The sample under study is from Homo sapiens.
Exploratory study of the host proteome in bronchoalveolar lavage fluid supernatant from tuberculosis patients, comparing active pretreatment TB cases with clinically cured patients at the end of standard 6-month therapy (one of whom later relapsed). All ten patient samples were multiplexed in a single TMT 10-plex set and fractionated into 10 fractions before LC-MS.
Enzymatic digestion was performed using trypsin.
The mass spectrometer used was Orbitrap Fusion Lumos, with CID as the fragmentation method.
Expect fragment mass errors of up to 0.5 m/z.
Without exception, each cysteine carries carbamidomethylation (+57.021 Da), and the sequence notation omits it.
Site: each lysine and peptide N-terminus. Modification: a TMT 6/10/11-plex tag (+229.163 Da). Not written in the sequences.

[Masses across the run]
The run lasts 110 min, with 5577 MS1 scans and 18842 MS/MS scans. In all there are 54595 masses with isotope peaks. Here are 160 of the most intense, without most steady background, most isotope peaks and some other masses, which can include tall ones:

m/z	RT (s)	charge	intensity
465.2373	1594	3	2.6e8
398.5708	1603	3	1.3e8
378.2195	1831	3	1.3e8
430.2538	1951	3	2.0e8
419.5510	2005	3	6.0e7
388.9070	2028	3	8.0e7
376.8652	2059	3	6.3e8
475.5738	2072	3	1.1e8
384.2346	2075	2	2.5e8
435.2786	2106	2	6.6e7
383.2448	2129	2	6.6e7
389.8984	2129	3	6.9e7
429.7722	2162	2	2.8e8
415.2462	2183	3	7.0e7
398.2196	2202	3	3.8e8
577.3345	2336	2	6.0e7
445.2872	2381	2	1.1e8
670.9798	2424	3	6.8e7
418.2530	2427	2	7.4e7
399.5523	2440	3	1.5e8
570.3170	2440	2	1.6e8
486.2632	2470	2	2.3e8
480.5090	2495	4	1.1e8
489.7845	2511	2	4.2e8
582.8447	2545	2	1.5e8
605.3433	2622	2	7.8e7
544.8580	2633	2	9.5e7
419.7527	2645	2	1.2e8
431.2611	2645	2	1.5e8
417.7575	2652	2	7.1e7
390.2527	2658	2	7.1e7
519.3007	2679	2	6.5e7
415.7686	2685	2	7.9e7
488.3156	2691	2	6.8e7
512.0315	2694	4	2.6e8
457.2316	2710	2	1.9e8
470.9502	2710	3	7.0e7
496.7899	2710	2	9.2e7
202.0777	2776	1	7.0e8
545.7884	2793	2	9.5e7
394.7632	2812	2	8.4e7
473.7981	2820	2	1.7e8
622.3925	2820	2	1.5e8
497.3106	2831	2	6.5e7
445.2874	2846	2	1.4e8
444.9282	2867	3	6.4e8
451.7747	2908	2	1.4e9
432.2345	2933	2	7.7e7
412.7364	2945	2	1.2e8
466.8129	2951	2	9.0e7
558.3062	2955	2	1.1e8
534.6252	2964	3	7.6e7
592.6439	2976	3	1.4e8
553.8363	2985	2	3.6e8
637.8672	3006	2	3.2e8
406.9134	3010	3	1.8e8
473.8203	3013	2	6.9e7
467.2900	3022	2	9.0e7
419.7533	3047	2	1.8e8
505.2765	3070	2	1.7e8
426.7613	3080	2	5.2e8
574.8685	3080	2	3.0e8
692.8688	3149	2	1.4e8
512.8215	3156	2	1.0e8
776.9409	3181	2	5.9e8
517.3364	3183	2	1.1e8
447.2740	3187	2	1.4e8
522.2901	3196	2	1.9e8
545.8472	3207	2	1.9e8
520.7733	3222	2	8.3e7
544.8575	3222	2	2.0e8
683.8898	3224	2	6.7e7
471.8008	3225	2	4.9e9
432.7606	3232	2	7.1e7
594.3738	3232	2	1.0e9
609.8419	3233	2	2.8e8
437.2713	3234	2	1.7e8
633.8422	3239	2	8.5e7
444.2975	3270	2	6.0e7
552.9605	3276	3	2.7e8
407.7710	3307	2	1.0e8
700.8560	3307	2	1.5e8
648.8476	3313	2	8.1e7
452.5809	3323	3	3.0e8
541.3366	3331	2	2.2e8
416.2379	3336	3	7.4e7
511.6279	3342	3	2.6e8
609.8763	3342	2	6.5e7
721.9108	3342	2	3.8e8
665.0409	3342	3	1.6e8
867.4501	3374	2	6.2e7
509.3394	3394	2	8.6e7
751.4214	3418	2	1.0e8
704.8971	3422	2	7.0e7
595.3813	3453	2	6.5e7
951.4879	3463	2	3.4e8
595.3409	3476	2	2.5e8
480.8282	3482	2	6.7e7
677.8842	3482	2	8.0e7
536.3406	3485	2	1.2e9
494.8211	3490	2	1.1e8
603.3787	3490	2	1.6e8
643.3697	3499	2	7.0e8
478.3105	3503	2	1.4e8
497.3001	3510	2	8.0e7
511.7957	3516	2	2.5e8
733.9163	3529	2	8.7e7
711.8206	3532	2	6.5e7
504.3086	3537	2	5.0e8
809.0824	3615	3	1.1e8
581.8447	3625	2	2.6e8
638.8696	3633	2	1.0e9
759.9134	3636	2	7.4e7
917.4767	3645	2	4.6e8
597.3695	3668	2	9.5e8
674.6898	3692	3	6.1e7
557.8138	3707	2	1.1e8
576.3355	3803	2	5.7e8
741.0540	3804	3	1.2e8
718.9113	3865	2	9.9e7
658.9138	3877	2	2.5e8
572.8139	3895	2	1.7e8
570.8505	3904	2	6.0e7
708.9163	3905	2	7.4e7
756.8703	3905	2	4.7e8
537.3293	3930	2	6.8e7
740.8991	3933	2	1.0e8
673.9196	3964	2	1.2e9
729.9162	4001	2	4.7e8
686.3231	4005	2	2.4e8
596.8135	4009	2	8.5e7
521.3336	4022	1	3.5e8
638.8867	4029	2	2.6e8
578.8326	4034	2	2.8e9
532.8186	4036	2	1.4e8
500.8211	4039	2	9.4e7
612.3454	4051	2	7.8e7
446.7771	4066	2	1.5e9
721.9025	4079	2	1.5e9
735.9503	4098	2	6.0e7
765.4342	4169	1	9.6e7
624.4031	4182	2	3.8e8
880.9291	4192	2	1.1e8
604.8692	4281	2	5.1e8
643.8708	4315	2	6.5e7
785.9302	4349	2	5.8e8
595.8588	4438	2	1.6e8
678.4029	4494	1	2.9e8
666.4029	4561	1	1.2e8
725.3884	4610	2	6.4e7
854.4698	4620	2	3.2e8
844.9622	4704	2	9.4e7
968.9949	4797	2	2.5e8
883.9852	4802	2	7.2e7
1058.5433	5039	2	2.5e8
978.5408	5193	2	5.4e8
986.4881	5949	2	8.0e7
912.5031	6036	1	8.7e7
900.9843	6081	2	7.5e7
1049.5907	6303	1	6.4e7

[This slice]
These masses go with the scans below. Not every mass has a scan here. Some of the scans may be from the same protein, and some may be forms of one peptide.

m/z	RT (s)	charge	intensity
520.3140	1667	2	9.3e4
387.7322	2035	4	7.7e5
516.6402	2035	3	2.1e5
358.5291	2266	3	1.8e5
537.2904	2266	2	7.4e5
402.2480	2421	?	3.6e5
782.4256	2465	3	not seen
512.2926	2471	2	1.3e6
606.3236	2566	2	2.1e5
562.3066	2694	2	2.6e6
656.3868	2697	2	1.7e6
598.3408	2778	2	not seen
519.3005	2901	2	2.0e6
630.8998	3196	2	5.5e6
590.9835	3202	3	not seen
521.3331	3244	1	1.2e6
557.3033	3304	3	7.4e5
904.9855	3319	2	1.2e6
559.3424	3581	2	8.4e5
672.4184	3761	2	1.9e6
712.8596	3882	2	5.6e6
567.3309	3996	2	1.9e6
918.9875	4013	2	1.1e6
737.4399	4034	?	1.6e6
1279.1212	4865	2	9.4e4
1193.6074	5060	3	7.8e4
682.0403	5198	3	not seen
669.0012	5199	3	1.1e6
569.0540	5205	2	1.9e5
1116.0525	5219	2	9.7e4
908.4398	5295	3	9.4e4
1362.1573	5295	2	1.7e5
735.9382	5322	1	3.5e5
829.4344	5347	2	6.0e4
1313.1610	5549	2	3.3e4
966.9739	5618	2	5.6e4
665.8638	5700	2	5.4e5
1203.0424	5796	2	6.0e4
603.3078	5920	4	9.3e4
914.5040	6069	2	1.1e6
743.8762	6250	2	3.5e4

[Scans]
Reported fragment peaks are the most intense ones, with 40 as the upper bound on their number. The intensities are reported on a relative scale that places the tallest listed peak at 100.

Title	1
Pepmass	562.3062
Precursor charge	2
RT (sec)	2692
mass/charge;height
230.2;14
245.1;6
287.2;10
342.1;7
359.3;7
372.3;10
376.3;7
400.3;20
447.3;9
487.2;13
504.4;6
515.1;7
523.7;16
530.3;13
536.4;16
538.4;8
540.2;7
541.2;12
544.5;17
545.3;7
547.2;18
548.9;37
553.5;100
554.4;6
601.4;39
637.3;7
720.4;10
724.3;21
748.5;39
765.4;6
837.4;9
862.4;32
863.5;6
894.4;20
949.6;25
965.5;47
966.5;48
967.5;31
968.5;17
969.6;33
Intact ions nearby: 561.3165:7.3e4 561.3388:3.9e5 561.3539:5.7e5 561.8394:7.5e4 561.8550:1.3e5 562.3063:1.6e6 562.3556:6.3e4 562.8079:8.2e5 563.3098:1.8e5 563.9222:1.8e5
First choice: GLSNFNSR, probability 99%
Source protein: Aldo-keto reductase family 1 member A1 (AKR1A1, P14550)
Fragment ions: y2-NH3 (245.1), b1 (287.2), y3-NH3 (359.3), a2 (372.3), y3 (376.3), b2 (400.3), b3 (487.2), parent-H2O++ (553.5), b4 (601.4), y5 (637.3), y6 (724.3), b5 (748.5), y7 (837.4), b6 (862.4), b6 M+1 (863.5), b7 (949.6)

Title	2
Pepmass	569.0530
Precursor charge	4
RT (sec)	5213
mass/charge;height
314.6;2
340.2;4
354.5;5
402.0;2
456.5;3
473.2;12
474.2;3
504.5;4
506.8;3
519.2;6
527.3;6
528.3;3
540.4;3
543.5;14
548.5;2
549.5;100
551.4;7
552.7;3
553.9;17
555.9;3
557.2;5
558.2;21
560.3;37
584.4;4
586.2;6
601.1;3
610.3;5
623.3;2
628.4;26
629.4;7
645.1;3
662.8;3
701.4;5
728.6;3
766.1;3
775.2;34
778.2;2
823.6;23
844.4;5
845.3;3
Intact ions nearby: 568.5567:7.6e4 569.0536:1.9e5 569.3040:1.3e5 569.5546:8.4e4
First choice: ILATPPQEDAPSVDIANIR and an aluminium ion in place of three protons (+23.958 Da), position not fixed by the fragments, probability 90%
Source protein: Transketolase (TKT, P29401)
Fragment ions: y4 (473.2), y4 M+1 (474.2), b3 (527.3), b4 (628.4), b4 M+1 (629.4), y6 (701.4), y14++ (775.2), y15++ (823.6), b14++ (844.4)

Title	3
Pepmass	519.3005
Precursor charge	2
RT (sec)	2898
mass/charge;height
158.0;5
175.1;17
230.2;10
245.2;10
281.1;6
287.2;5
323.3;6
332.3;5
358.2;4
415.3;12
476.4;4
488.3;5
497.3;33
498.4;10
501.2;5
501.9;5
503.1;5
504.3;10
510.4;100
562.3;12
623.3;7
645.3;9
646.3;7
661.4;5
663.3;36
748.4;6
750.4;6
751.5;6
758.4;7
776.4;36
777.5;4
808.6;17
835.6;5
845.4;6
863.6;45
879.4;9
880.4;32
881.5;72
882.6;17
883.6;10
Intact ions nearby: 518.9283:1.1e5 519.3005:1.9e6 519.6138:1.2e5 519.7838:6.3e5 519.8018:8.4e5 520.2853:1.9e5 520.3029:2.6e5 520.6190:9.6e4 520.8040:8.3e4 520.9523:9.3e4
First choice: GQFTTVR, probability 95%
Source protein: Mitochondrial ribonuclease P catalytic subunit (PRORP, O15091)
Fragment ions: y1-NH3 (158.0), y1 (175.1), b1 (287.2), y3-NH3 (358.2), b2 (415.3), y4 (476.4), parent-H2O++ (510.4), b3 (562.3), y5 (623.3), b4-H2O (645.3), b4 (663.3), b6-H2O (845.4), b6 (863.6)

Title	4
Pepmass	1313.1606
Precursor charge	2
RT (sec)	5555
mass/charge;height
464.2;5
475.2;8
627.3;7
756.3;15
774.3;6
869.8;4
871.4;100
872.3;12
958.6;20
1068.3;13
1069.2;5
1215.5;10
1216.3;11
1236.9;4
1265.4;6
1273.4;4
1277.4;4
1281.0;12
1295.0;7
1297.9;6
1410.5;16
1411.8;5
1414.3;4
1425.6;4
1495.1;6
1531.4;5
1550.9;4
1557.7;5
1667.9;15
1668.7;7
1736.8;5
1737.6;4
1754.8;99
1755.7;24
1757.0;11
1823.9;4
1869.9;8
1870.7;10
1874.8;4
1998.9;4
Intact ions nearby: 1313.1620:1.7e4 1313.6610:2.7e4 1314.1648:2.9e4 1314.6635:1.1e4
First choice: AYYEN[Deamidated]SPQQVFSTEFEVK, probability 98%
Source protein: Complement C3 (C3, P01024)
Fragment ions: b2 (464.2), y2 (475.2), b3 (627.3), b4 (756.3), b5 (871.4), b5 M+1 (872.3), b6 (958.6), y7 (1068.3), y7 M+1 (1069.2), y8 (1215.5), b10 (1410.5), y10-NH3 (1425.6), b11 (1557.7), y12 (1667.9), y12 M+1 (1668.7), y13-H2O (1736.8), y13 (1754.8), y13 M+1 (1755.7), y14 (1869.9), y14 M+1 (1870.7), b14 (1874.8), y15 (1998.9)

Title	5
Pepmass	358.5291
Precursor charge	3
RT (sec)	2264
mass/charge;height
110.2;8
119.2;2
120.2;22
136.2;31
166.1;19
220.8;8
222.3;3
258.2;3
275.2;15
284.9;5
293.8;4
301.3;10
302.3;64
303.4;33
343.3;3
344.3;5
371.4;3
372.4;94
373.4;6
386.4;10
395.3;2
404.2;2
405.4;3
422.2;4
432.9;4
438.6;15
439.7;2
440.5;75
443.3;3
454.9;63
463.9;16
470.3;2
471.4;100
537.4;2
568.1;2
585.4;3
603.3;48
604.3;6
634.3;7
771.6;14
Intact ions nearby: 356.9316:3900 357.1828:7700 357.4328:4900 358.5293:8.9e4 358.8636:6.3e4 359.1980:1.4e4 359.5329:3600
First choice: AAVYHHF, probability 99%
Source protein: Complement C3 (C3, P01024)
Fragment ions: imm H (110.2), imm F (120.2), imm Y (136.2), y1 (166.1), y3++ (220.8), b1 (301.3), y4++ (302.3), a2 (344.3), b2 (372.4), b2 M+1 (373.4), b5++ (386.4), y3-H2O (422.2), y3 (440.5), a3 (443.3), b6++ (454.9), b3 (471.4), y4 (603.3), y4 M+1 (604.3), b4 (634.3), b5 (771.6)

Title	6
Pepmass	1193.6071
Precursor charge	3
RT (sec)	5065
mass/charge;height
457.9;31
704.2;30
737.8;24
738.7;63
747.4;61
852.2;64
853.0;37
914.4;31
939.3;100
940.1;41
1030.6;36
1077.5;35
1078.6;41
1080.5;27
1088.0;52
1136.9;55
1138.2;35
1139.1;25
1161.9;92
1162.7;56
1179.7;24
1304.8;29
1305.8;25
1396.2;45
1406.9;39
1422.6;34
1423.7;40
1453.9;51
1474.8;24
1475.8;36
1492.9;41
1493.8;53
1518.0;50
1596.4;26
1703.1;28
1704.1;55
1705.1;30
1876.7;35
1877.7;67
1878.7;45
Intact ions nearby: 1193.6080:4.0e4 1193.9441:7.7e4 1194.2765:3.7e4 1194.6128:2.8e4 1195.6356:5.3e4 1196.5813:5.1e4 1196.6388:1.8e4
First choice: KVLDNYLTSPLPEEVDETSAEDEGVSQR, probability 90%
Source protein: Chloride intracellular channel protein 1 (CLIC1, O00299)
Fragment ions: b4++ (457.9), b9++ (747.4), b11++ (852.2), b4 (914.4), y17++ (939.3), y10 (1077.5), y20++ (1088.0), b16++ (1136.9), y21++ (1138.2), b7 (1304.8), b7 M+1 (1305.8), y13 (1422.6), b9-H2O (1474.8), b9 (1492.9), b11 or b27++ (1703.1), y17 (1876.7)

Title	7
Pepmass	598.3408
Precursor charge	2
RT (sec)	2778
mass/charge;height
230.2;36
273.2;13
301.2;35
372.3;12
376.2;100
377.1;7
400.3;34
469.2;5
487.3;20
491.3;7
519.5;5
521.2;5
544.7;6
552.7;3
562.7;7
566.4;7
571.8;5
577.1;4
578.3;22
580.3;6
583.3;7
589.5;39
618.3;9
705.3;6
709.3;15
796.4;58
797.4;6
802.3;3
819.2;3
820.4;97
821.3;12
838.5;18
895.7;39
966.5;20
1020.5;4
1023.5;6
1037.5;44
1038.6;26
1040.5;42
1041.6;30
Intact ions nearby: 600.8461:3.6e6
First choice: AVSMSDK, probability 99%
Source protein: Complement C3 (C3, P01024)
Fragment ions: a1 (273.2), b1 (301.2), a2 (372.3), y1 (376.2), y1 M+1 (377.1), b2 (400.3), b3-H2O (469.2), b3 (487.3), y2 (491.3), y3 (578.3), parent-H2O++ (589.5), b4 (618.3), b5 (705.3), y4 (709.3), y5 (796.4), y5 M+1 (797.4), b6-H2O (802.3), b6 (820.4), b6 M+1 (821.3), y6 (895.7)

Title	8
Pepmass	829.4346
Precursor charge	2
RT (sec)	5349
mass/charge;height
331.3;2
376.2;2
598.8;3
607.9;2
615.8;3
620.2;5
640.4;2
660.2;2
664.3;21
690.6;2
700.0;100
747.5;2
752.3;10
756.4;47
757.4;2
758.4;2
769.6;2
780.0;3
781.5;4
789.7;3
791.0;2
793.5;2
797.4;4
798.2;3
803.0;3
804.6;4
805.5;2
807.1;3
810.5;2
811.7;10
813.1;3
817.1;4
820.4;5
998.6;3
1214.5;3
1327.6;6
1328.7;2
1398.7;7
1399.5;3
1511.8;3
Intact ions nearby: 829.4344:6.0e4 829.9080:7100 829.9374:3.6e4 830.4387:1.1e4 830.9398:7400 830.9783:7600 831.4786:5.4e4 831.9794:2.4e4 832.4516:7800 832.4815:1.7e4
First choice: NYISQYSEIAIQ, probability 90%
Source protein: Prosaposin (PSAP, P07602)
Fragment ions: y3 (331.3), b3 (620.2), parent-H2O++ (820.4), b6 (998.6), b8 (1214.5), b9 (1327.6), b9 M+1 (1328.7), b10 (1398.7), b10 M+1 (1399.5), b11 (1511.8)

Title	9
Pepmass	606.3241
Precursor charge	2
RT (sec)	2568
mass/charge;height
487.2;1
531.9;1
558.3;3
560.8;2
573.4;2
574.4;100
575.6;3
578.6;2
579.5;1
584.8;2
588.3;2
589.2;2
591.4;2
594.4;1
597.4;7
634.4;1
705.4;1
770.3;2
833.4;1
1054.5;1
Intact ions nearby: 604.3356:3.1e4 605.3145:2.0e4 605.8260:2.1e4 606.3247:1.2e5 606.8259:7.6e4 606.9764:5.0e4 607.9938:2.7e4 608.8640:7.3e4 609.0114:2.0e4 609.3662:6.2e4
First choice: GYALAQM[Oxidation]GR, probability 65%
Source protein: Complement C3 (C3, P01024), if the peptide is right
Fragment ions: parent-H2O++ (597.4)

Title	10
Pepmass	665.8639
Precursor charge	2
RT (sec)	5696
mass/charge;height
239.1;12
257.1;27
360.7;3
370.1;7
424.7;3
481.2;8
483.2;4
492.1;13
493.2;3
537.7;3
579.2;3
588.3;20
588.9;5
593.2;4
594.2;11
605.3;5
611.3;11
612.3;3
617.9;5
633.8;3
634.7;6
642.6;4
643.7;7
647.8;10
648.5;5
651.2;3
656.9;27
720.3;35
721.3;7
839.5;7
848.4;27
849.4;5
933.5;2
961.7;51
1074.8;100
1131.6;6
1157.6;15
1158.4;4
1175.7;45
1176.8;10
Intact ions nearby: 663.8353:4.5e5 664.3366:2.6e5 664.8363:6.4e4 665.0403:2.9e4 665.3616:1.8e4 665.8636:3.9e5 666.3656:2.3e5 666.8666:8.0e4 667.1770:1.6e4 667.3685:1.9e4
First choice: FDLDQLITH, probability 99%
Source protein: All-trans-retinol dehydrogenase [NAD(+)] ADH7 (ADH7, P40394)
Fragment ions: y2-H2O (239.1), y2 (257.1), y3 (370.1), y4 (483.2), b2 (492.1), b2 M+1 (493.2), b3-NH3 (588.3), y5-H2O (593.2), y5-NH3 (594.2), b3 (605.3), y5 (611.3), y5 M+1 (612.3), parent-H2O++ (656.9), b4 (720.3), b4 M+1 (721.3), y7 (839.5), b5 (848.4), b5 M+1 (849.4), a6 (933.5), b6 (961.7), b7 (1074.8), b8-H2O (1157.6), b8-H2O M+1 (1158.4), b8 (1175.7), b8 M+1 (1176.8)

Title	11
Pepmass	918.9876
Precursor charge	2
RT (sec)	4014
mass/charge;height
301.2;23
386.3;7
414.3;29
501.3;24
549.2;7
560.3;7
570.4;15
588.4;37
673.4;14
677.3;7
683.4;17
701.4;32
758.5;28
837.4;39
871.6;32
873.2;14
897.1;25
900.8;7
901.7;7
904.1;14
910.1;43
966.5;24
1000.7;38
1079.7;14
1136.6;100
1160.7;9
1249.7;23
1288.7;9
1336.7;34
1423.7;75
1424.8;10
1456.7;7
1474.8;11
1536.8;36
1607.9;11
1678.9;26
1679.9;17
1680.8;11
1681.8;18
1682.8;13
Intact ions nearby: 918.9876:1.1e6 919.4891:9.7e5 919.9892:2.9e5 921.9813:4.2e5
First choice: AISSIGLECQSVTSR, probability 99%
Source protein: Resistin (RETN, Q9HD89)
Fragment ions: b1 (301.2), a2 (386.3), b2 (414.3), b3 (501.3), y5 (549.2), b4-H2O (570.4), b4 (588.4), a5 (673.4), y6 (677.3), b5-H2O (683.4), b5 (701.4), b6 (758.5), y7 (837.4), b7 (871.6), parent-H2O++ (910.1), y8 (966.5), b8 (1000.7), y9 (1079.7), y10 (1136.6), b9 (1160.7), y11 (1249.7), b10 (1288.7), y12 (1336.7), y13 (1423.7), y13 M+1 (1424.8), b12-H2O (1456.7), b12 (1474.8), y14 (1536.8)

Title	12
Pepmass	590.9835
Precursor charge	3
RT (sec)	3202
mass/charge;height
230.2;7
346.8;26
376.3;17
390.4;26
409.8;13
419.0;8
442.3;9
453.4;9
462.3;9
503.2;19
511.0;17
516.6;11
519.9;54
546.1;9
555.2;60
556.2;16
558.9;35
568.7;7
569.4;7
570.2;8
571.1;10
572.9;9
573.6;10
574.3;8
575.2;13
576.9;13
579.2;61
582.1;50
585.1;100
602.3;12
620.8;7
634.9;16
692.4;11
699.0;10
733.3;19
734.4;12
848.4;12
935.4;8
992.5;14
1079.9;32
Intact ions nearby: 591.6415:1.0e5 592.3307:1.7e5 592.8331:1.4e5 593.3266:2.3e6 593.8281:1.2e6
First choice: VILHSGSDMVQAER, probability 99%
Source protein: Complement C3 (C3, P01024)
Fragment ions: b4++ (346.8), b5++ (390.4), b6++ (419.0), b2 (442.3), b7-H2O++ (453.4), b7++ (462.3), y4 (503.2), b8-H2O++ (511.0), b8++ (519.9), b3 (555.2), b3 M+1 (556.2), y5 (602.3), b10++ (634.9), b4 (692.4), b11++ (699.0), y6 (733.3), y7 (848.4), y8 (935.4), y9 (992.5)

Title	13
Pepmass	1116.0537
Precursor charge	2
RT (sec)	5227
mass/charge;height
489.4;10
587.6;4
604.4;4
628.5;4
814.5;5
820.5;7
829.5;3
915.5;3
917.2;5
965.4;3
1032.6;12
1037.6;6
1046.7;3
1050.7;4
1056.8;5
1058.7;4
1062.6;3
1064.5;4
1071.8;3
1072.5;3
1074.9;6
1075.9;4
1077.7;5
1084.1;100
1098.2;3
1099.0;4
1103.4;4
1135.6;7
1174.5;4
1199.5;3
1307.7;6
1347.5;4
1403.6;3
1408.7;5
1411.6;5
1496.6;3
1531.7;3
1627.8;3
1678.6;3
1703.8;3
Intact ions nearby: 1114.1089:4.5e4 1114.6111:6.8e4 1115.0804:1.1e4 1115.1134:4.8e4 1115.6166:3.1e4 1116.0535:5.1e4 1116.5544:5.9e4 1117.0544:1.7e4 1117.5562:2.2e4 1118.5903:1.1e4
First choice: DISMM[Oxidation]TGFAPDTDDLK, probability 50%; alternatively DISM[Oxidation]MTGFAPDTDDLK, probability 40%
Source protein: Complement C3 (C3, P01024)
Fragment ions, assuming the first: y2 (489.4), y3 (604.4), y5 (820.5), y7 (1032.6), y8 (1103.4), b9 (1199.5), y10 (1307.7), y11 (1408.7), b11 (1411.6), b13 (1627.8)

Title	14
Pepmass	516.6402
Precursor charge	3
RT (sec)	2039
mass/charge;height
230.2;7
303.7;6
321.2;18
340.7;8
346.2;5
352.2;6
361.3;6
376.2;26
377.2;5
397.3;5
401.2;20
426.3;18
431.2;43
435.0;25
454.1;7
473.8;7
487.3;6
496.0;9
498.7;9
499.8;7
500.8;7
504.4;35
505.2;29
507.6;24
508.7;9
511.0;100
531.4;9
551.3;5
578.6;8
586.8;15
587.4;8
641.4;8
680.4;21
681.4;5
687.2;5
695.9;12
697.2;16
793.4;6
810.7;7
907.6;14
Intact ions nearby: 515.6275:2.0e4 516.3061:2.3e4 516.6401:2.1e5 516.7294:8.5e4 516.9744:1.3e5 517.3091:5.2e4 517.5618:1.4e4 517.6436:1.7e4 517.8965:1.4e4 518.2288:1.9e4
First choice: HLAELNHQK, probability 99%
Source protein: Prosaposin (PSAP, P07602)
Fragment ions: y3++ (321.2), b4++ (340.7), y1 (376.2), y1 M+1 (377.2), b5++ (397.3), y5++ (435.0), y2-NH3 (487.3), y2 (504.4), parent-H2O+++ (511.0), b3 (551.3), b8++ (586.8), y3 (641.4), b4 (680.4), b4 M+1 (681.4), b5 (793.4), b6 (907.6)

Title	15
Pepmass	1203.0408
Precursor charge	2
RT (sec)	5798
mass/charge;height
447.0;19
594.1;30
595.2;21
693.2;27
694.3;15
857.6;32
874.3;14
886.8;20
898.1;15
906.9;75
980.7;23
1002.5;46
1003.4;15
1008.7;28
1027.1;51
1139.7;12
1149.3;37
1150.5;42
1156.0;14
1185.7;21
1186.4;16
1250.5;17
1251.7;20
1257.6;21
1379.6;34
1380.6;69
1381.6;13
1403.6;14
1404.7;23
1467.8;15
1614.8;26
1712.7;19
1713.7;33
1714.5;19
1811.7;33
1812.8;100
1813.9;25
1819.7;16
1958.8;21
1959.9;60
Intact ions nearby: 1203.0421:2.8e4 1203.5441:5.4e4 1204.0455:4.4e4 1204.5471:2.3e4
First choice: QCQDLGAFTESM[Oxidation]VVFGCPN, probability 90%
Source protein: Complement C3 (C3, P01024)
Fragment ions: y4 (447.0), y5 (594.1), y6 (693.2), y6 M+1 (694.3), b5 (874.3), b7 (1002.5), b7 M+1 (1003.4), b8 (1149.3), b9 (1250.5), b10 (1379.6), y12 (1403.6), b13 (1712.7), b14 (1811.7), b15 (1958.8)

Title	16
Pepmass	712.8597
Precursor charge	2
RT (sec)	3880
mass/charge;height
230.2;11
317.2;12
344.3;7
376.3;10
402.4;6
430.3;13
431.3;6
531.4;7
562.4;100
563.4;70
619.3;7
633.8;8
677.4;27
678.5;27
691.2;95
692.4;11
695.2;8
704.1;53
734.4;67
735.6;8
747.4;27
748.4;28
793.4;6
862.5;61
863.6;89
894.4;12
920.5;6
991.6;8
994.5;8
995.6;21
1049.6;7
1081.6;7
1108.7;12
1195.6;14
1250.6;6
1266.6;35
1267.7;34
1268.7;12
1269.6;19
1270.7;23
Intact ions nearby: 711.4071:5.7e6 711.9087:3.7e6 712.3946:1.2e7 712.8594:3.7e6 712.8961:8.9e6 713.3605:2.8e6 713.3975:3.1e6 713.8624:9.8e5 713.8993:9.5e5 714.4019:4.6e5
First choice: NFQDWATASR, probability 99%
Source protein: Corticosteroid-binding globulin (SERPINA6, P08185)
Fragment ions: b1 (344.3), b3 (619.3), y6 (691.2), y6 M+1 (692.4), parent-H2O++ (704.1), b4 (734.4), b4 M+1 (735.6), b5 (920.5), b6 (991.6), y9 (1081.6), b9 (1250.6)

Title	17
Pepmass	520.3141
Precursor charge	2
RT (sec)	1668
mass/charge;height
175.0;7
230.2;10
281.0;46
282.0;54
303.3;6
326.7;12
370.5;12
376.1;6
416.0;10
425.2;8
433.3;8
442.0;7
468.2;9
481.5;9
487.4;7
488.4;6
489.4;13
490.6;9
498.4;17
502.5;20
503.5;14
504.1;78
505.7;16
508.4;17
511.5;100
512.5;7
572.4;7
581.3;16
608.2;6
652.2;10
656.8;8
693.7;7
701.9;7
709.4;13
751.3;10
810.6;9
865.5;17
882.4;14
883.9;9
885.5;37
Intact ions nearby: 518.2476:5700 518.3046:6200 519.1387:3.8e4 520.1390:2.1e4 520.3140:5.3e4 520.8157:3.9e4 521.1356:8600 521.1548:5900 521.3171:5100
First choice: THLAVNR, probability 98%
Source protein: Transketolase (TKT, P29401)
Fragment ions: y1 (175.0), y4++ (230.2), a1 (303.3), b4++ (326.7), b6++ (433.3), b2 (468.2), parent-H2O++ (511.5), y5 (572.4), b3 (581.3), b4 (652.2), y6 (709.4), b5 (751.3), b6 (865.5)

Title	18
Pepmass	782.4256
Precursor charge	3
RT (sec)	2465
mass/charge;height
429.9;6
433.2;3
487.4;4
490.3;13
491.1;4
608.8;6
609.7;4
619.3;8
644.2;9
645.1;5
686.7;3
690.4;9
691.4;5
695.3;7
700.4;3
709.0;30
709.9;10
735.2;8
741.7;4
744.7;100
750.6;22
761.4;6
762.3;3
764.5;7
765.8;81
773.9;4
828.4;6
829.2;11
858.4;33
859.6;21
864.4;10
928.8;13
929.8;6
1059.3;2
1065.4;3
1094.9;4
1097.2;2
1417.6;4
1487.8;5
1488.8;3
First choice: KEAGEGGEAEAPAAEGGK, probability 99%
Source protein: Myristoylated alanine-rich C-kinase substrate (MARCKS, P29966)
Fragment ions: y7++ (429.9), y2 (433.2), b5++ (487.4), y3 (490.3), y3 M+1 (491.1), b8++ (608.8), y4 (619.3), b9++ (644.2), y13++ (686.7), y5 (690.4), y5 M+1 (691.4), b10++ (709.0), b11++ (744.7), y6 (761.4), y6 M+1 (762.3), b13++ (828.4), y7 (858.4), y7 M+1 (859.6), b14++ (864.4), b15++ (928.8), b11 (1487.8), b11 M+1 (1488.8)

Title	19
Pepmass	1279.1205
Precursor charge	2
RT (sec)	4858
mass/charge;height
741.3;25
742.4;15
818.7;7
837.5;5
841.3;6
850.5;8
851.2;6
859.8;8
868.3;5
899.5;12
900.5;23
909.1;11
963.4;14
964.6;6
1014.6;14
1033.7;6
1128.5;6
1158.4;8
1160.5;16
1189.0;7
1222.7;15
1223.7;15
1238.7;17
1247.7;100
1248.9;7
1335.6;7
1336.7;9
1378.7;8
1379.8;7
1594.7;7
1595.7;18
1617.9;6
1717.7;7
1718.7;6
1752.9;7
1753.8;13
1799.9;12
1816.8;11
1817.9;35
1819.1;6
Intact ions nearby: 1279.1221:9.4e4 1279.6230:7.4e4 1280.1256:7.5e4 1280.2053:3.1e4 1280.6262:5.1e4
First choice: TTGIVM[Oxidation]DSGDGVTHTVPIYEGY, probability 90%
Source protein: Actin, cytoplasmic 1 (ACTB, P60709) (or a close relative)
Fragment ions: y6 (741.3), y6 M+1 (742.4), b15-H2O++ (850.5), b16++ (909.1), b7 (963.4), b7 M+1 (964.6), b20++ (1160.5), b10 (1222.7), y12 (1335.6), b12 (1378.7), b12 M+1 (1379.8), y15 (1594.7), b15 (1717.7), b15 M+1 (1718.7), b16 (1816.8)

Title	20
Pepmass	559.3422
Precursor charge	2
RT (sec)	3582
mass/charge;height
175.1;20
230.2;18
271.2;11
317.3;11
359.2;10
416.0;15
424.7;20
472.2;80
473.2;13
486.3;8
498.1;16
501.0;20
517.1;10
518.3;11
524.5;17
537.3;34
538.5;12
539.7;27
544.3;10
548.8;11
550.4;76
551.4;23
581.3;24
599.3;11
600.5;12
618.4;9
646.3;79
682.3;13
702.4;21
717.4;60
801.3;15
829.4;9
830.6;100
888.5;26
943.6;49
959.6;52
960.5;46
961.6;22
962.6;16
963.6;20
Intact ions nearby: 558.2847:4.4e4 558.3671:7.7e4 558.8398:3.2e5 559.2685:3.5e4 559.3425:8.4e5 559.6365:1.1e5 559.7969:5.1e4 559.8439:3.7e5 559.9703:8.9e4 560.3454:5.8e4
First choice: SVTEALIR, probability 99%
Source protein: Glutamine synthetase (GLUL, P15104)
Fragment ions: y1 (175.1), y2-NH3 (271.2), b1 (317.3), y4 (472.2), y4 M+1 (473.2), parent-H2O++ (550.4), a4 (618.4), b4 (646.3), y6 (702.4), b5 (717.4), y7 (801.3), b6 (830.6), b7 (943.6)

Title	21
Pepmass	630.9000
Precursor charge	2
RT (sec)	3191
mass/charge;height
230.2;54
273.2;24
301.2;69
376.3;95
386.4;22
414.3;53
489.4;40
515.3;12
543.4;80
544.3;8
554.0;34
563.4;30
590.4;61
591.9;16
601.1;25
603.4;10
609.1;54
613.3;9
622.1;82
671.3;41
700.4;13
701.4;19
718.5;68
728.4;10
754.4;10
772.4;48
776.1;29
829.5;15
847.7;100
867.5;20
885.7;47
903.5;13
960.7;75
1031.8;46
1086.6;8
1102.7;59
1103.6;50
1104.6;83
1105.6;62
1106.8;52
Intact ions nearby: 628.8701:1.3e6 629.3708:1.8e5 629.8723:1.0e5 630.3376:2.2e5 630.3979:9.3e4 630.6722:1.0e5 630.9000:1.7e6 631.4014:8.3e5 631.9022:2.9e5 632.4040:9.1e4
First choice: AIEQTIK, probability 99%
Source protein: Complement C3 (C3, P01024)
Fragment ions: a1 (273.2), b1 (301.2), y1 (376.3), a2 (386.4), b2 (414.3), y2 (489.4), a3 (515.3), b3 (543.4), b3 M+1 (544.3), y3 (590.4), parent-H2O++ (622.1), b4 (671.3), y4-H2O (700.4), y4-NH3 (701.4), y4 (718.5), b5-H2O (754.4), b5 (772.4), y5-H2O (829.5), y5 (847.7), b6-H2O (867.5), b6 (885.7), y6 (960.7)

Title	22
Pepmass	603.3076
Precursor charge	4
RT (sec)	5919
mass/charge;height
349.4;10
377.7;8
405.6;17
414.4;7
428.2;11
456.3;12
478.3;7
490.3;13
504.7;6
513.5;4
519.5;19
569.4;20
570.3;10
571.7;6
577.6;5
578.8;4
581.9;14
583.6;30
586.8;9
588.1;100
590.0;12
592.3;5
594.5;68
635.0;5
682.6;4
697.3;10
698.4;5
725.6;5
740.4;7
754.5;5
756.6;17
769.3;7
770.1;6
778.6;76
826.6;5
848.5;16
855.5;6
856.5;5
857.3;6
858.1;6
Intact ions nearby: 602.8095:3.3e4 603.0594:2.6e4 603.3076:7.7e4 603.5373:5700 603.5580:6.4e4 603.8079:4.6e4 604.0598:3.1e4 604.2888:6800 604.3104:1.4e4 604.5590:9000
First choice: ILLQGTPVAQMTEDAVDAER + an aluminium ion in place of three protons (+23.958 Da) (site open), probability 40%
Source protein: Complement C3 (C3, P01024), if the peptide is right
Fragment ions: b4++ (349.4), b6++ or a2 (428.2), b2 (456.3), y4 (490.3), b3 (569.4), b3 M+1 (570.3), b4 (697.3), b4 M+1 (698.4), b5 (754.5), y14++ (778.6), y16-H2O++ (848.5), b6 (855.5), y16++ (857.3)

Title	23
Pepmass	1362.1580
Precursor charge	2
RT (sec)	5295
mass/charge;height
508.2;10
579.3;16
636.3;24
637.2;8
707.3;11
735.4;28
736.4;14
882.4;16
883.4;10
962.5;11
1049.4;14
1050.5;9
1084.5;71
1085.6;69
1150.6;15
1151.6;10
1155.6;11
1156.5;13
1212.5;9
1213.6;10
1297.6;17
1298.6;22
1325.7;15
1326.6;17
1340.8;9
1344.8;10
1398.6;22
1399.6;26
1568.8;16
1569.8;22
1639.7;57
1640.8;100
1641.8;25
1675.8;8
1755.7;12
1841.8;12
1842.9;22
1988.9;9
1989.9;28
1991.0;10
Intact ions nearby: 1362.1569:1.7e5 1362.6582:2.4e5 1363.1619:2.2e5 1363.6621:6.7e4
First choice: DYAGVFSDAGLTFTSSSGQQTAQR, probability 99%
Source protein: Complement C3 (C3, P01024)
Fragment ions: b2 (508.2), b3 (579.3), b4 (636.3), b4 M+1 (637.2), a5 (707.3), b5 (735.4), b5 M+1 (736.4), b6 (882.4), b6 M+1 (883.4), y9 (962.5), y10 (1049.4), y10 M+1 (1050.5), b8 (1084.5), y11 (1150.6), y11 M+1 (1151.6), b9 (1155.6), b10 (1212.5), y12 (1297.6), b11 (1325.7), y13 (1398.6), y15 (1568.8), y16 (1639.7), y18 (1841.8), y19 (1988.9)

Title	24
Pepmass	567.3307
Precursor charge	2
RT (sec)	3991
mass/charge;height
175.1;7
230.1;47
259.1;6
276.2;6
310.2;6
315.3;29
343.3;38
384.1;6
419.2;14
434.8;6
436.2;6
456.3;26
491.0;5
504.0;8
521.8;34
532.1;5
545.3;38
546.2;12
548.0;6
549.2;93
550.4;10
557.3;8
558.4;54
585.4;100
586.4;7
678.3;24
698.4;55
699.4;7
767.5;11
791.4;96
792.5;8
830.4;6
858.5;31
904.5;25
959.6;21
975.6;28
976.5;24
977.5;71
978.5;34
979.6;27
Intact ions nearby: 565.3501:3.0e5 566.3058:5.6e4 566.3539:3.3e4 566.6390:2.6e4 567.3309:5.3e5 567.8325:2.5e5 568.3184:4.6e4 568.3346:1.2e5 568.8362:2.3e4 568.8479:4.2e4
First choice: ILEICTR, probability 99%
Source protein: Complement C3 (C3, P01024)
Fragment ions: y1 (175.1), y2-NH3 (259.1), y2 (276.2), a1 (315.3), b1 (343.3), y3-NH3 (419.2), y3 (436.2), b2 (456.3), y4-NH3 (532.1), y4 (549.2), y4 M+1 (550.4), a3 (557.3), parent-H2O++ (558.4), b3 (585.4), b3 M+1 (586.4), y5 (678.3), b4 (698.4), b4 M+1 (699.4), y6 (791.4), y6 M+1 (792.5), a5 (830.4), b5 (858.5), b6 (959.6)

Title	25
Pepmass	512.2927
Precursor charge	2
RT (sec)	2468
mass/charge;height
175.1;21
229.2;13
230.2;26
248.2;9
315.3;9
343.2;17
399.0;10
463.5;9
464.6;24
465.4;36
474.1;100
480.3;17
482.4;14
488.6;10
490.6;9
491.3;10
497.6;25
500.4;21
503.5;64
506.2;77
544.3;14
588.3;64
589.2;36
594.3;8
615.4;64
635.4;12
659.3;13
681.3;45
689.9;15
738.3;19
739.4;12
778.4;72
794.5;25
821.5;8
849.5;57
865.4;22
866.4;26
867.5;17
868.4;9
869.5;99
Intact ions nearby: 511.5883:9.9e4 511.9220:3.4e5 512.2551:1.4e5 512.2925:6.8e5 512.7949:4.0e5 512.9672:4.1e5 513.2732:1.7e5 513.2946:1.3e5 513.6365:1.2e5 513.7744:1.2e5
First choice: LSNAYAR, probability 99%
Source protein: Chloride intracellular channel protein 1 (CLIC1, O00299) (or a close relative)
Fragment ions: y1 (175.1), y2-NH3 (229.2), a1 (315.3), b1 (343.2), y4 (480.3), parent-H2O++ (503.5), b3 (544.3), y5 (594.3), b4 (615.4), y6 (681.3), b5 (778.4), a6 (821.5), b6 (849.5)

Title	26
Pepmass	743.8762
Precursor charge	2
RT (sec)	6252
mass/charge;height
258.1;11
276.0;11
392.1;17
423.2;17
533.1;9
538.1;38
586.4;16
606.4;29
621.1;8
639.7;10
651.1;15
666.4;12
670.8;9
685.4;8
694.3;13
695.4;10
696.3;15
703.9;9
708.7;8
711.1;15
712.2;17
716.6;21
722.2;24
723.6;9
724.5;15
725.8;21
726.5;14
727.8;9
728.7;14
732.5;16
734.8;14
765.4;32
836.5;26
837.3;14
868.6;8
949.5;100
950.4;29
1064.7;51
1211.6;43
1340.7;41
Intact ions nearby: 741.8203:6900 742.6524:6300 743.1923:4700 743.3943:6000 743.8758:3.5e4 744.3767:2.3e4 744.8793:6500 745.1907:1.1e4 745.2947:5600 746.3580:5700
First choice: LCYVALDFEQ, probability 99%
Source protein: Actin, cytoplasmic 1 (ACTB, P60709) (or a close relative)
Fragment ions: y2-H2O (258.1), y2 (276.0), y3 (423.2), y4 (538.1), y5 (651.1), b3 (666.4), y6 (722.2), parent-H2O++ (734.8), b4 (765.4), b5 (836.5), b6 (949.5), b6 M+1 (950.4), b7 (1064.7), b8 (1211.6), b9 (1340.7)

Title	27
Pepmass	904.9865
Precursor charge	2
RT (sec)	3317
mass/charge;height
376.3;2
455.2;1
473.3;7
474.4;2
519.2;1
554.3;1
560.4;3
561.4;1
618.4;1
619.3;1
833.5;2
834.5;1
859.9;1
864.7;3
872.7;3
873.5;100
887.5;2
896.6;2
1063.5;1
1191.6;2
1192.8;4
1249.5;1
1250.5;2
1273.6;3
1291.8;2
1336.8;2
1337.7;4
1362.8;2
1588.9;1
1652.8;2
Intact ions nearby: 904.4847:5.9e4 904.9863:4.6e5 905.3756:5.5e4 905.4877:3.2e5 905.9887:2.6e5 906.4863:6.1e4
First choice: AM[Oxidation]AVGATECISPK, probability 90%
Source protein: All-trans-retinol dehydrogenase [NAD(+)] ADH7 (ADH7, P40394)
Fragment ions: y1 (376.3), y2 (473.3), y2 M+1 (474.4), b3 (519.2), y3 (560.4), y3 M+1 (561.4), b4 (618.4), y5 (833.5), y9 (1191.6), y10-NH3 (1273.6)

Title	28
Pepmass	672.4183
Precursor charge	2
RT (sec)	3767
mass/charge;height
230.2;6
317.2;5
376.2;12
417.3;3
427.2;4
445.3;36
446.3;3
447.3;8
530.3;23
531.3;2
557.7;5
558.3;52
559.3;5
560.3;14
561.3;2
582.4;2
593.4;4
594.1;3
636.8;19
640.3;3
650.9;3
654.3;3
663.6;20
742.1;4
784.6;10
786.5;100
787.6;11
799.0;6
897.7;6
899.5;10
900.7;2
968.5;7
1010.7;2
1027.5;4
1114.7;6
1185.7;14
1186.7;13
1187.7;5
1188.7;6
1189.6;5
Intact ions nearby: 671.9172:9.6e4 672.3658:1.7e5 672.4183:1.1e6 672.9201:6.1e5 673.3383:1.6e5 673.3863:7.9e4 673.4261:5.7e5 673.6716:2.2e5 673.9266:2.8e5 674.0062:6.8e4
First choice: SQIPELAK, probability 99%
Source protein: Lysosomal acid lipase/cholesteryl ester hydrolase (LIPA, P38571)
Fragment ions: b1 (317.2), y1 (376.2), a2 (417.3), b2-H2O (427.2), b2 (445.3), b2 M+1 (446.3), y2 (447.3), a3 (530.3), b3 (558.3), b3 M+1 (559.3), y3 (560.3), y3 M+1 (561.3), parent-H2O++ (663.6), b5 (784.6), y5 (786.5), y5 M+1 (787.6), b6 (897.7), y6 (899.5), y6 M+1 (900.7), b7 (968.5), y7-NH3 (1010.7), y7 (1027.5)

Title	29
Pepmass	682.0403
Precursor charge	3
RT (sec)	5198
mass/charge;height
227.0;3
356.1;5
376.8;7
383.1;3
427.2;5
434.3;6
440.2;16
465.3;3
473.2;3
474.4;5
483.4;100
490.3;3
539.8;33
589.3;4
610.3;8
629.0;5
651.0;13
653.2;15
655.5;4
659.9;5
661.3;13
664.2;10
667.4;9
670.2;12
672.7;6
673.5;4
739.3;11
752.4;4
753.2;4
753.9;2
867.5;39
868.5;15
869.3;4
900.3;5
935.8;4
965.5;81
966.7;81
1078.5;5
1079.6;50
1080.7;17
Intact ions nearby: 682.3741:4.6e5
First choice: FIYVDVLPEEAVGHAR, probability 99%
Source protein: SAM and SH3 domain-containing protein 3 (SASH3, O75995)
Fragment ions: y3 (383.1), y4 (440.2), y9-H2O++ (474.4), y9++ (483.4), b2 (490.3), y10++ (539.8), y6 (610.3), b3 or b9++ (653.2), y7 (739.3), b4 (752.4), b5 (867.5), b14++ (900.3), b15++ (935.8), y9 (965.5), y10 (1078.5), b7 (1079.6), b7 M+1 (1080.7)

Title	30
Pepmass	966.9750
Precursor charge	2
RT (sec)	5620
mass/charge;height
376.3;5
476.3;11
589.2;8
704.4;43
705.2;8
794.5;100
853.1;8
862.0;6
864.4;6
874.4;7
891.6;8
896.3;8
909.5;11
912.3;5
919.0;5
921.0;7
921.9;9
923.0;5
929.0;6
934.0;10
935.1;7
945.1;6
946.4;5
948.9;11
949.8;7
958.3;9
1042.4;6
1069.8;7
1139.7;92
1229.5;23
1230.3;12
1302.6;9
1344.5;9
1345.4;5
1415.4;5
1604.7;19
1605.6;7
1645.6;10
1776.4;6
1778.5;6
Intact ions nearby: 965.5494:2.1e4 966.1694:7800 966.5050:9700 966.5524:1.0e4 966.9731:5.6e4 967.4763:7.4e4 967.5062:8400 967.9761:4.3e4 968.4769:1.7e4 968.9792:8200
First choice: VFLDCCN[Deamidated]YITELR, probability 99%
Source protein: Complement C3 (C3, P01024)
Fragment ions: b2 (476.3), b3 (589.2), b4 (704.4), y6 (794.5), b5 (864.4), y7 (909.5), b7 (1139.7), y9 (1229.5), b8 (1302.6), y10 (1344.5), y10 M+1 (1345.4), b9 (1415.4), y12 (1604.7), y12 M+1 (1605.6), b11 (1645.6)

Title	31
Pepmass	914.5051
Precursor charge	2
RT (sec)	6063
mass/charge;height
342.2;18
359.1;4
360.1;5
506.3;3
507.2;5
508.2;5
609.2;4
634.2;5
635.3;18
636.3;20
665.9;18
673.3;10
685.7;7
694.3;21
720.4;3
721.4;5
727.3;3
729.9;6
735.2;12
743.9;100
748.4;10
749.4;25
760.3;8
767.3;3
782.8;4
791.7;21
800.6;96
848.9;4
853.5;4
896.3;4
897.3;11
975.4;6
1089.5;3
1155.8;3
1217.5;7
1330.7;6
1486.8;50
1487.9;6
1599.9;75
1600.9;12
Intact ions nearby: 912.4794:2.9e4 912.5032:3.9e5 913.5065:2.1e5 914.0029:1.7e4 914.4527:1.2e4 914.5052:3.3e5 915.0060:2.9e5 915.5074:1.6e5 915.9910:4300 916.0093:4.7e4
First choice: QDSLSSQNQLGVLPL, probability 99%
Source protein: Complement C3 (C3, P01024)
Fragment ions: y3 (342.2), b4 (673.3), y7-H2O (721.4), b5 (760.3), y8 (853.5), b7 (975.4), b8 (1089.5), b9 (1217.5), b10 (1330.7), b12 (1486.8), b12 M+1 (1487.9), b13 (1599.9), b13 M+1 (1600.9)

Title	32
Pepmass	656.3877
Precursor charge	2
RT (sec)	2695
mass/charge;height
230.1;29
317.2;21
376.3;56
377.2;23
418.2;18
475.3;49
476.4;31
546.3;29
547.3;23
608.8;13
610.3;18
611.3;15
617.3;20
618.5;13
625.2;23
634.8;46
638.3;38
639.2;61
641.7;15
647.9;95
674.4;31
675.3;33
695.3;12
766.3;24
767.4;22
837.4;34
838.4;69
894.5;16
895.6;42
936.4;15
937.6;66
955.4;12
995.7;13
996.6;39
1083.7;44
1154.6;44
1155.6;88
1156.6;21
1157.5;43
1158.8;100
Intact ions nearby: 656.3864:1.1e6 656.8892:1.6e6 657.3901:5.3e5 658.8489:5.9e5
First choice: STGYGAAVK, probability 99%
Source protein: All-trans-retinol dehydrogenase [NAD(+)] ADH7 (ADH7, P40394)
Fragment ions: b1 (317.2), y1 (376.3), b2 (418.2), y2 (475.3), y3 (546.3), a4 (610.3), y4 (617.3), b4 (638.3), y5 (674.4), b5 (695.3), b6 (766.3), y6 or b7 (837.4), y7 (894.5), b8 (936.4), y8 (995.7)

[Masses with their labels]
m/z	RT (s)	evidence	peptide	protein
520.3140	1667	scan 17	THLAVNR	TKT
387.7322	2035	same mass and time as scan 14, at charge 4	HLAELNHQK	PSAP
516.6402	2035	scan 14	HLAELNHQK	PSAP
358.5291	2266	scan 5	AAVYHHF	C3
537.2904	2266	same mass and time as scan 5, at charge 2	AAVYHHF	C3
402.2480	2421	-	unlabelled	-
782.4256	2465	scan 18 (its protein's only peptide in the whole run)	KEAGEGGEAEAPAAEGGK	MARCKS (rests on one peptide)
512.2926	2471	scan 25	LSNAYAR	CLIC1 (or a close relative)
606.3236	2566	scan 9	GYALAQM[Oxidation]GR (uncertain)	C3, if the peptide is right
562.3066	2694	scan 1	GLSNFNSR	AKR1A1
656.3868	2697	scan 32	STGYGAAVK	ADH7
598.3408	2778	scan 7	AVSMSDK	C3
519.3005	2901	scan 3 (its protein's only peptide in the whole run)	GQFTTVR	PRORP (rests on one peptide)
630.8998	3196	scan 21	AIEQTIK	C3
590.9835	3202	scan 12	VILHSGSDMVQAER	C3
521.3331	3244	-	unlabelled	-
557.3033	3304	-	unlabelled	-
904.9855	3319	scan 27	AM[Oxidation]AVGATECISPK	ADH7
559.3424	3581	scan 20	SVTEALIR	GLUL
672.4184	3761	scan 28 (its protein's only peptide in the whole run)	SQIPELAK	LIPA (rests on one peptide)
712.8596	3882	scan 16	NFQDWATASR	SERPINA6
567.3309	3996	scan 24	ILEICTR	C3
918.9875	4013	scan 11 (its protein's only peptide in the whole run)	AISSIGLECQSVTSR	RETN (rests on one peptide)
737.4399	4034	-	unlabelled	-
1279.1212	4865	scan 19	TTGIVM[Oxidation]DSGDGVTHTVPIYEGY	ACTB (or a close relative)
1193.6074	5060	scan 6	KVLDNYLTSPLPEEVDETSAEDEGVSQR	CLIC1
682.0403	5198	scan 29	FIYVDVLPEEAVGHAR	SASH3
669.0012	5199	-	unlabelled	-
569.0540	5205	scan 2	ILATPPQEDAPSVDIANIR + an aluminium ion in place of three protons (+23.958 Da) (site open)	TKT
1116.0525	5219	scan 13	DISMM[Oxidation]TGFAPDTDDLK (site uncertain)	C3
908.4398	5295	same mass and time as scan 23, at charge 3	DYAGVFSDAGLTFTSSSGQQTAQR	C3
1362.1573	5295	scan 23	DYAGVFSDAGLTFTSSSGQQTAQR	C3
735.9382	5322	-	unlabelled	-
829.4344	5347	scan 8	NYISQYSEIAIQ	PSAP
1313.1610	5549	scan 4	AYYEN[Deamidated]SPQQVFSTEFEVK	C3
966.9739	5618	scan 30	VFLDCCN[Deamidated]YITELR	C3
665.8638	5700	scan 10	FDLDQLITH	ADH7
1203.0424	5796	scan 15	QCQDLGAFTESM[Oxidation]VVFGCPN	C3
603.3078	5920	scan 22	ILLQGTPVAQMTEDAVDAER, carrying an aluminium ion in place of three protons (+23.958 Da) at an undetermined site (only a guess)	C3, if the peptide is right
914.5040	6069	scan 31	QDSLSSQNQLGVLPL	C3
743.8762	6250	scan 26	LCYVALDFEQ	ACTB (or a close relative)

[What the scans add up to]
- Scans 2 and 17: 2 peptides of Transketolase (TKT, P29401). These scans cover residues 284-302 and 585-591 of its 623 residues.
- Scans 4, 5, 7, 12, 13, 15, 21, 23, 24, 30 and 31: 11 peptides of Complement C3 (C3, P01024). These scans cover residues 177-191, 208-225, 330-343, 634-657, 723-735, 806-812, 914-920, 1385-1391, 1404-1419, 1564-1570 and 1645-1663 of its 1663 residues. Scans 9 and 22 may belong here too.
- Scans 6 and 25: 2 peptides of Chloride intracellular channel protein 1 (CLIC1, O00299). These scans cover residues 138-165 and 210-216 of its 241 residues. 1 of the peptides could also come from a close relative.
- Scans 8 and 14: 2 peptides of Prosaposin (PSAP, P07602). These scans cover residues 144-152 and 243-254 of its 524 residues.
- Scans 10, 27 and 32: 3 peptides of All-trans-retinol dehydrogenase [NAD(+)] ADH7 (ADH7, P40394). These scans cover residues 189-197, 244-256 and 352-360 of its 386 residues.
- Scans 19 and 26: 2 peptides of Actin, cytoplasmic 1 (ACTB, P60709). These scans cover residues 148-169 and 216-225 of its 375 residues. Each could also come from a close relative.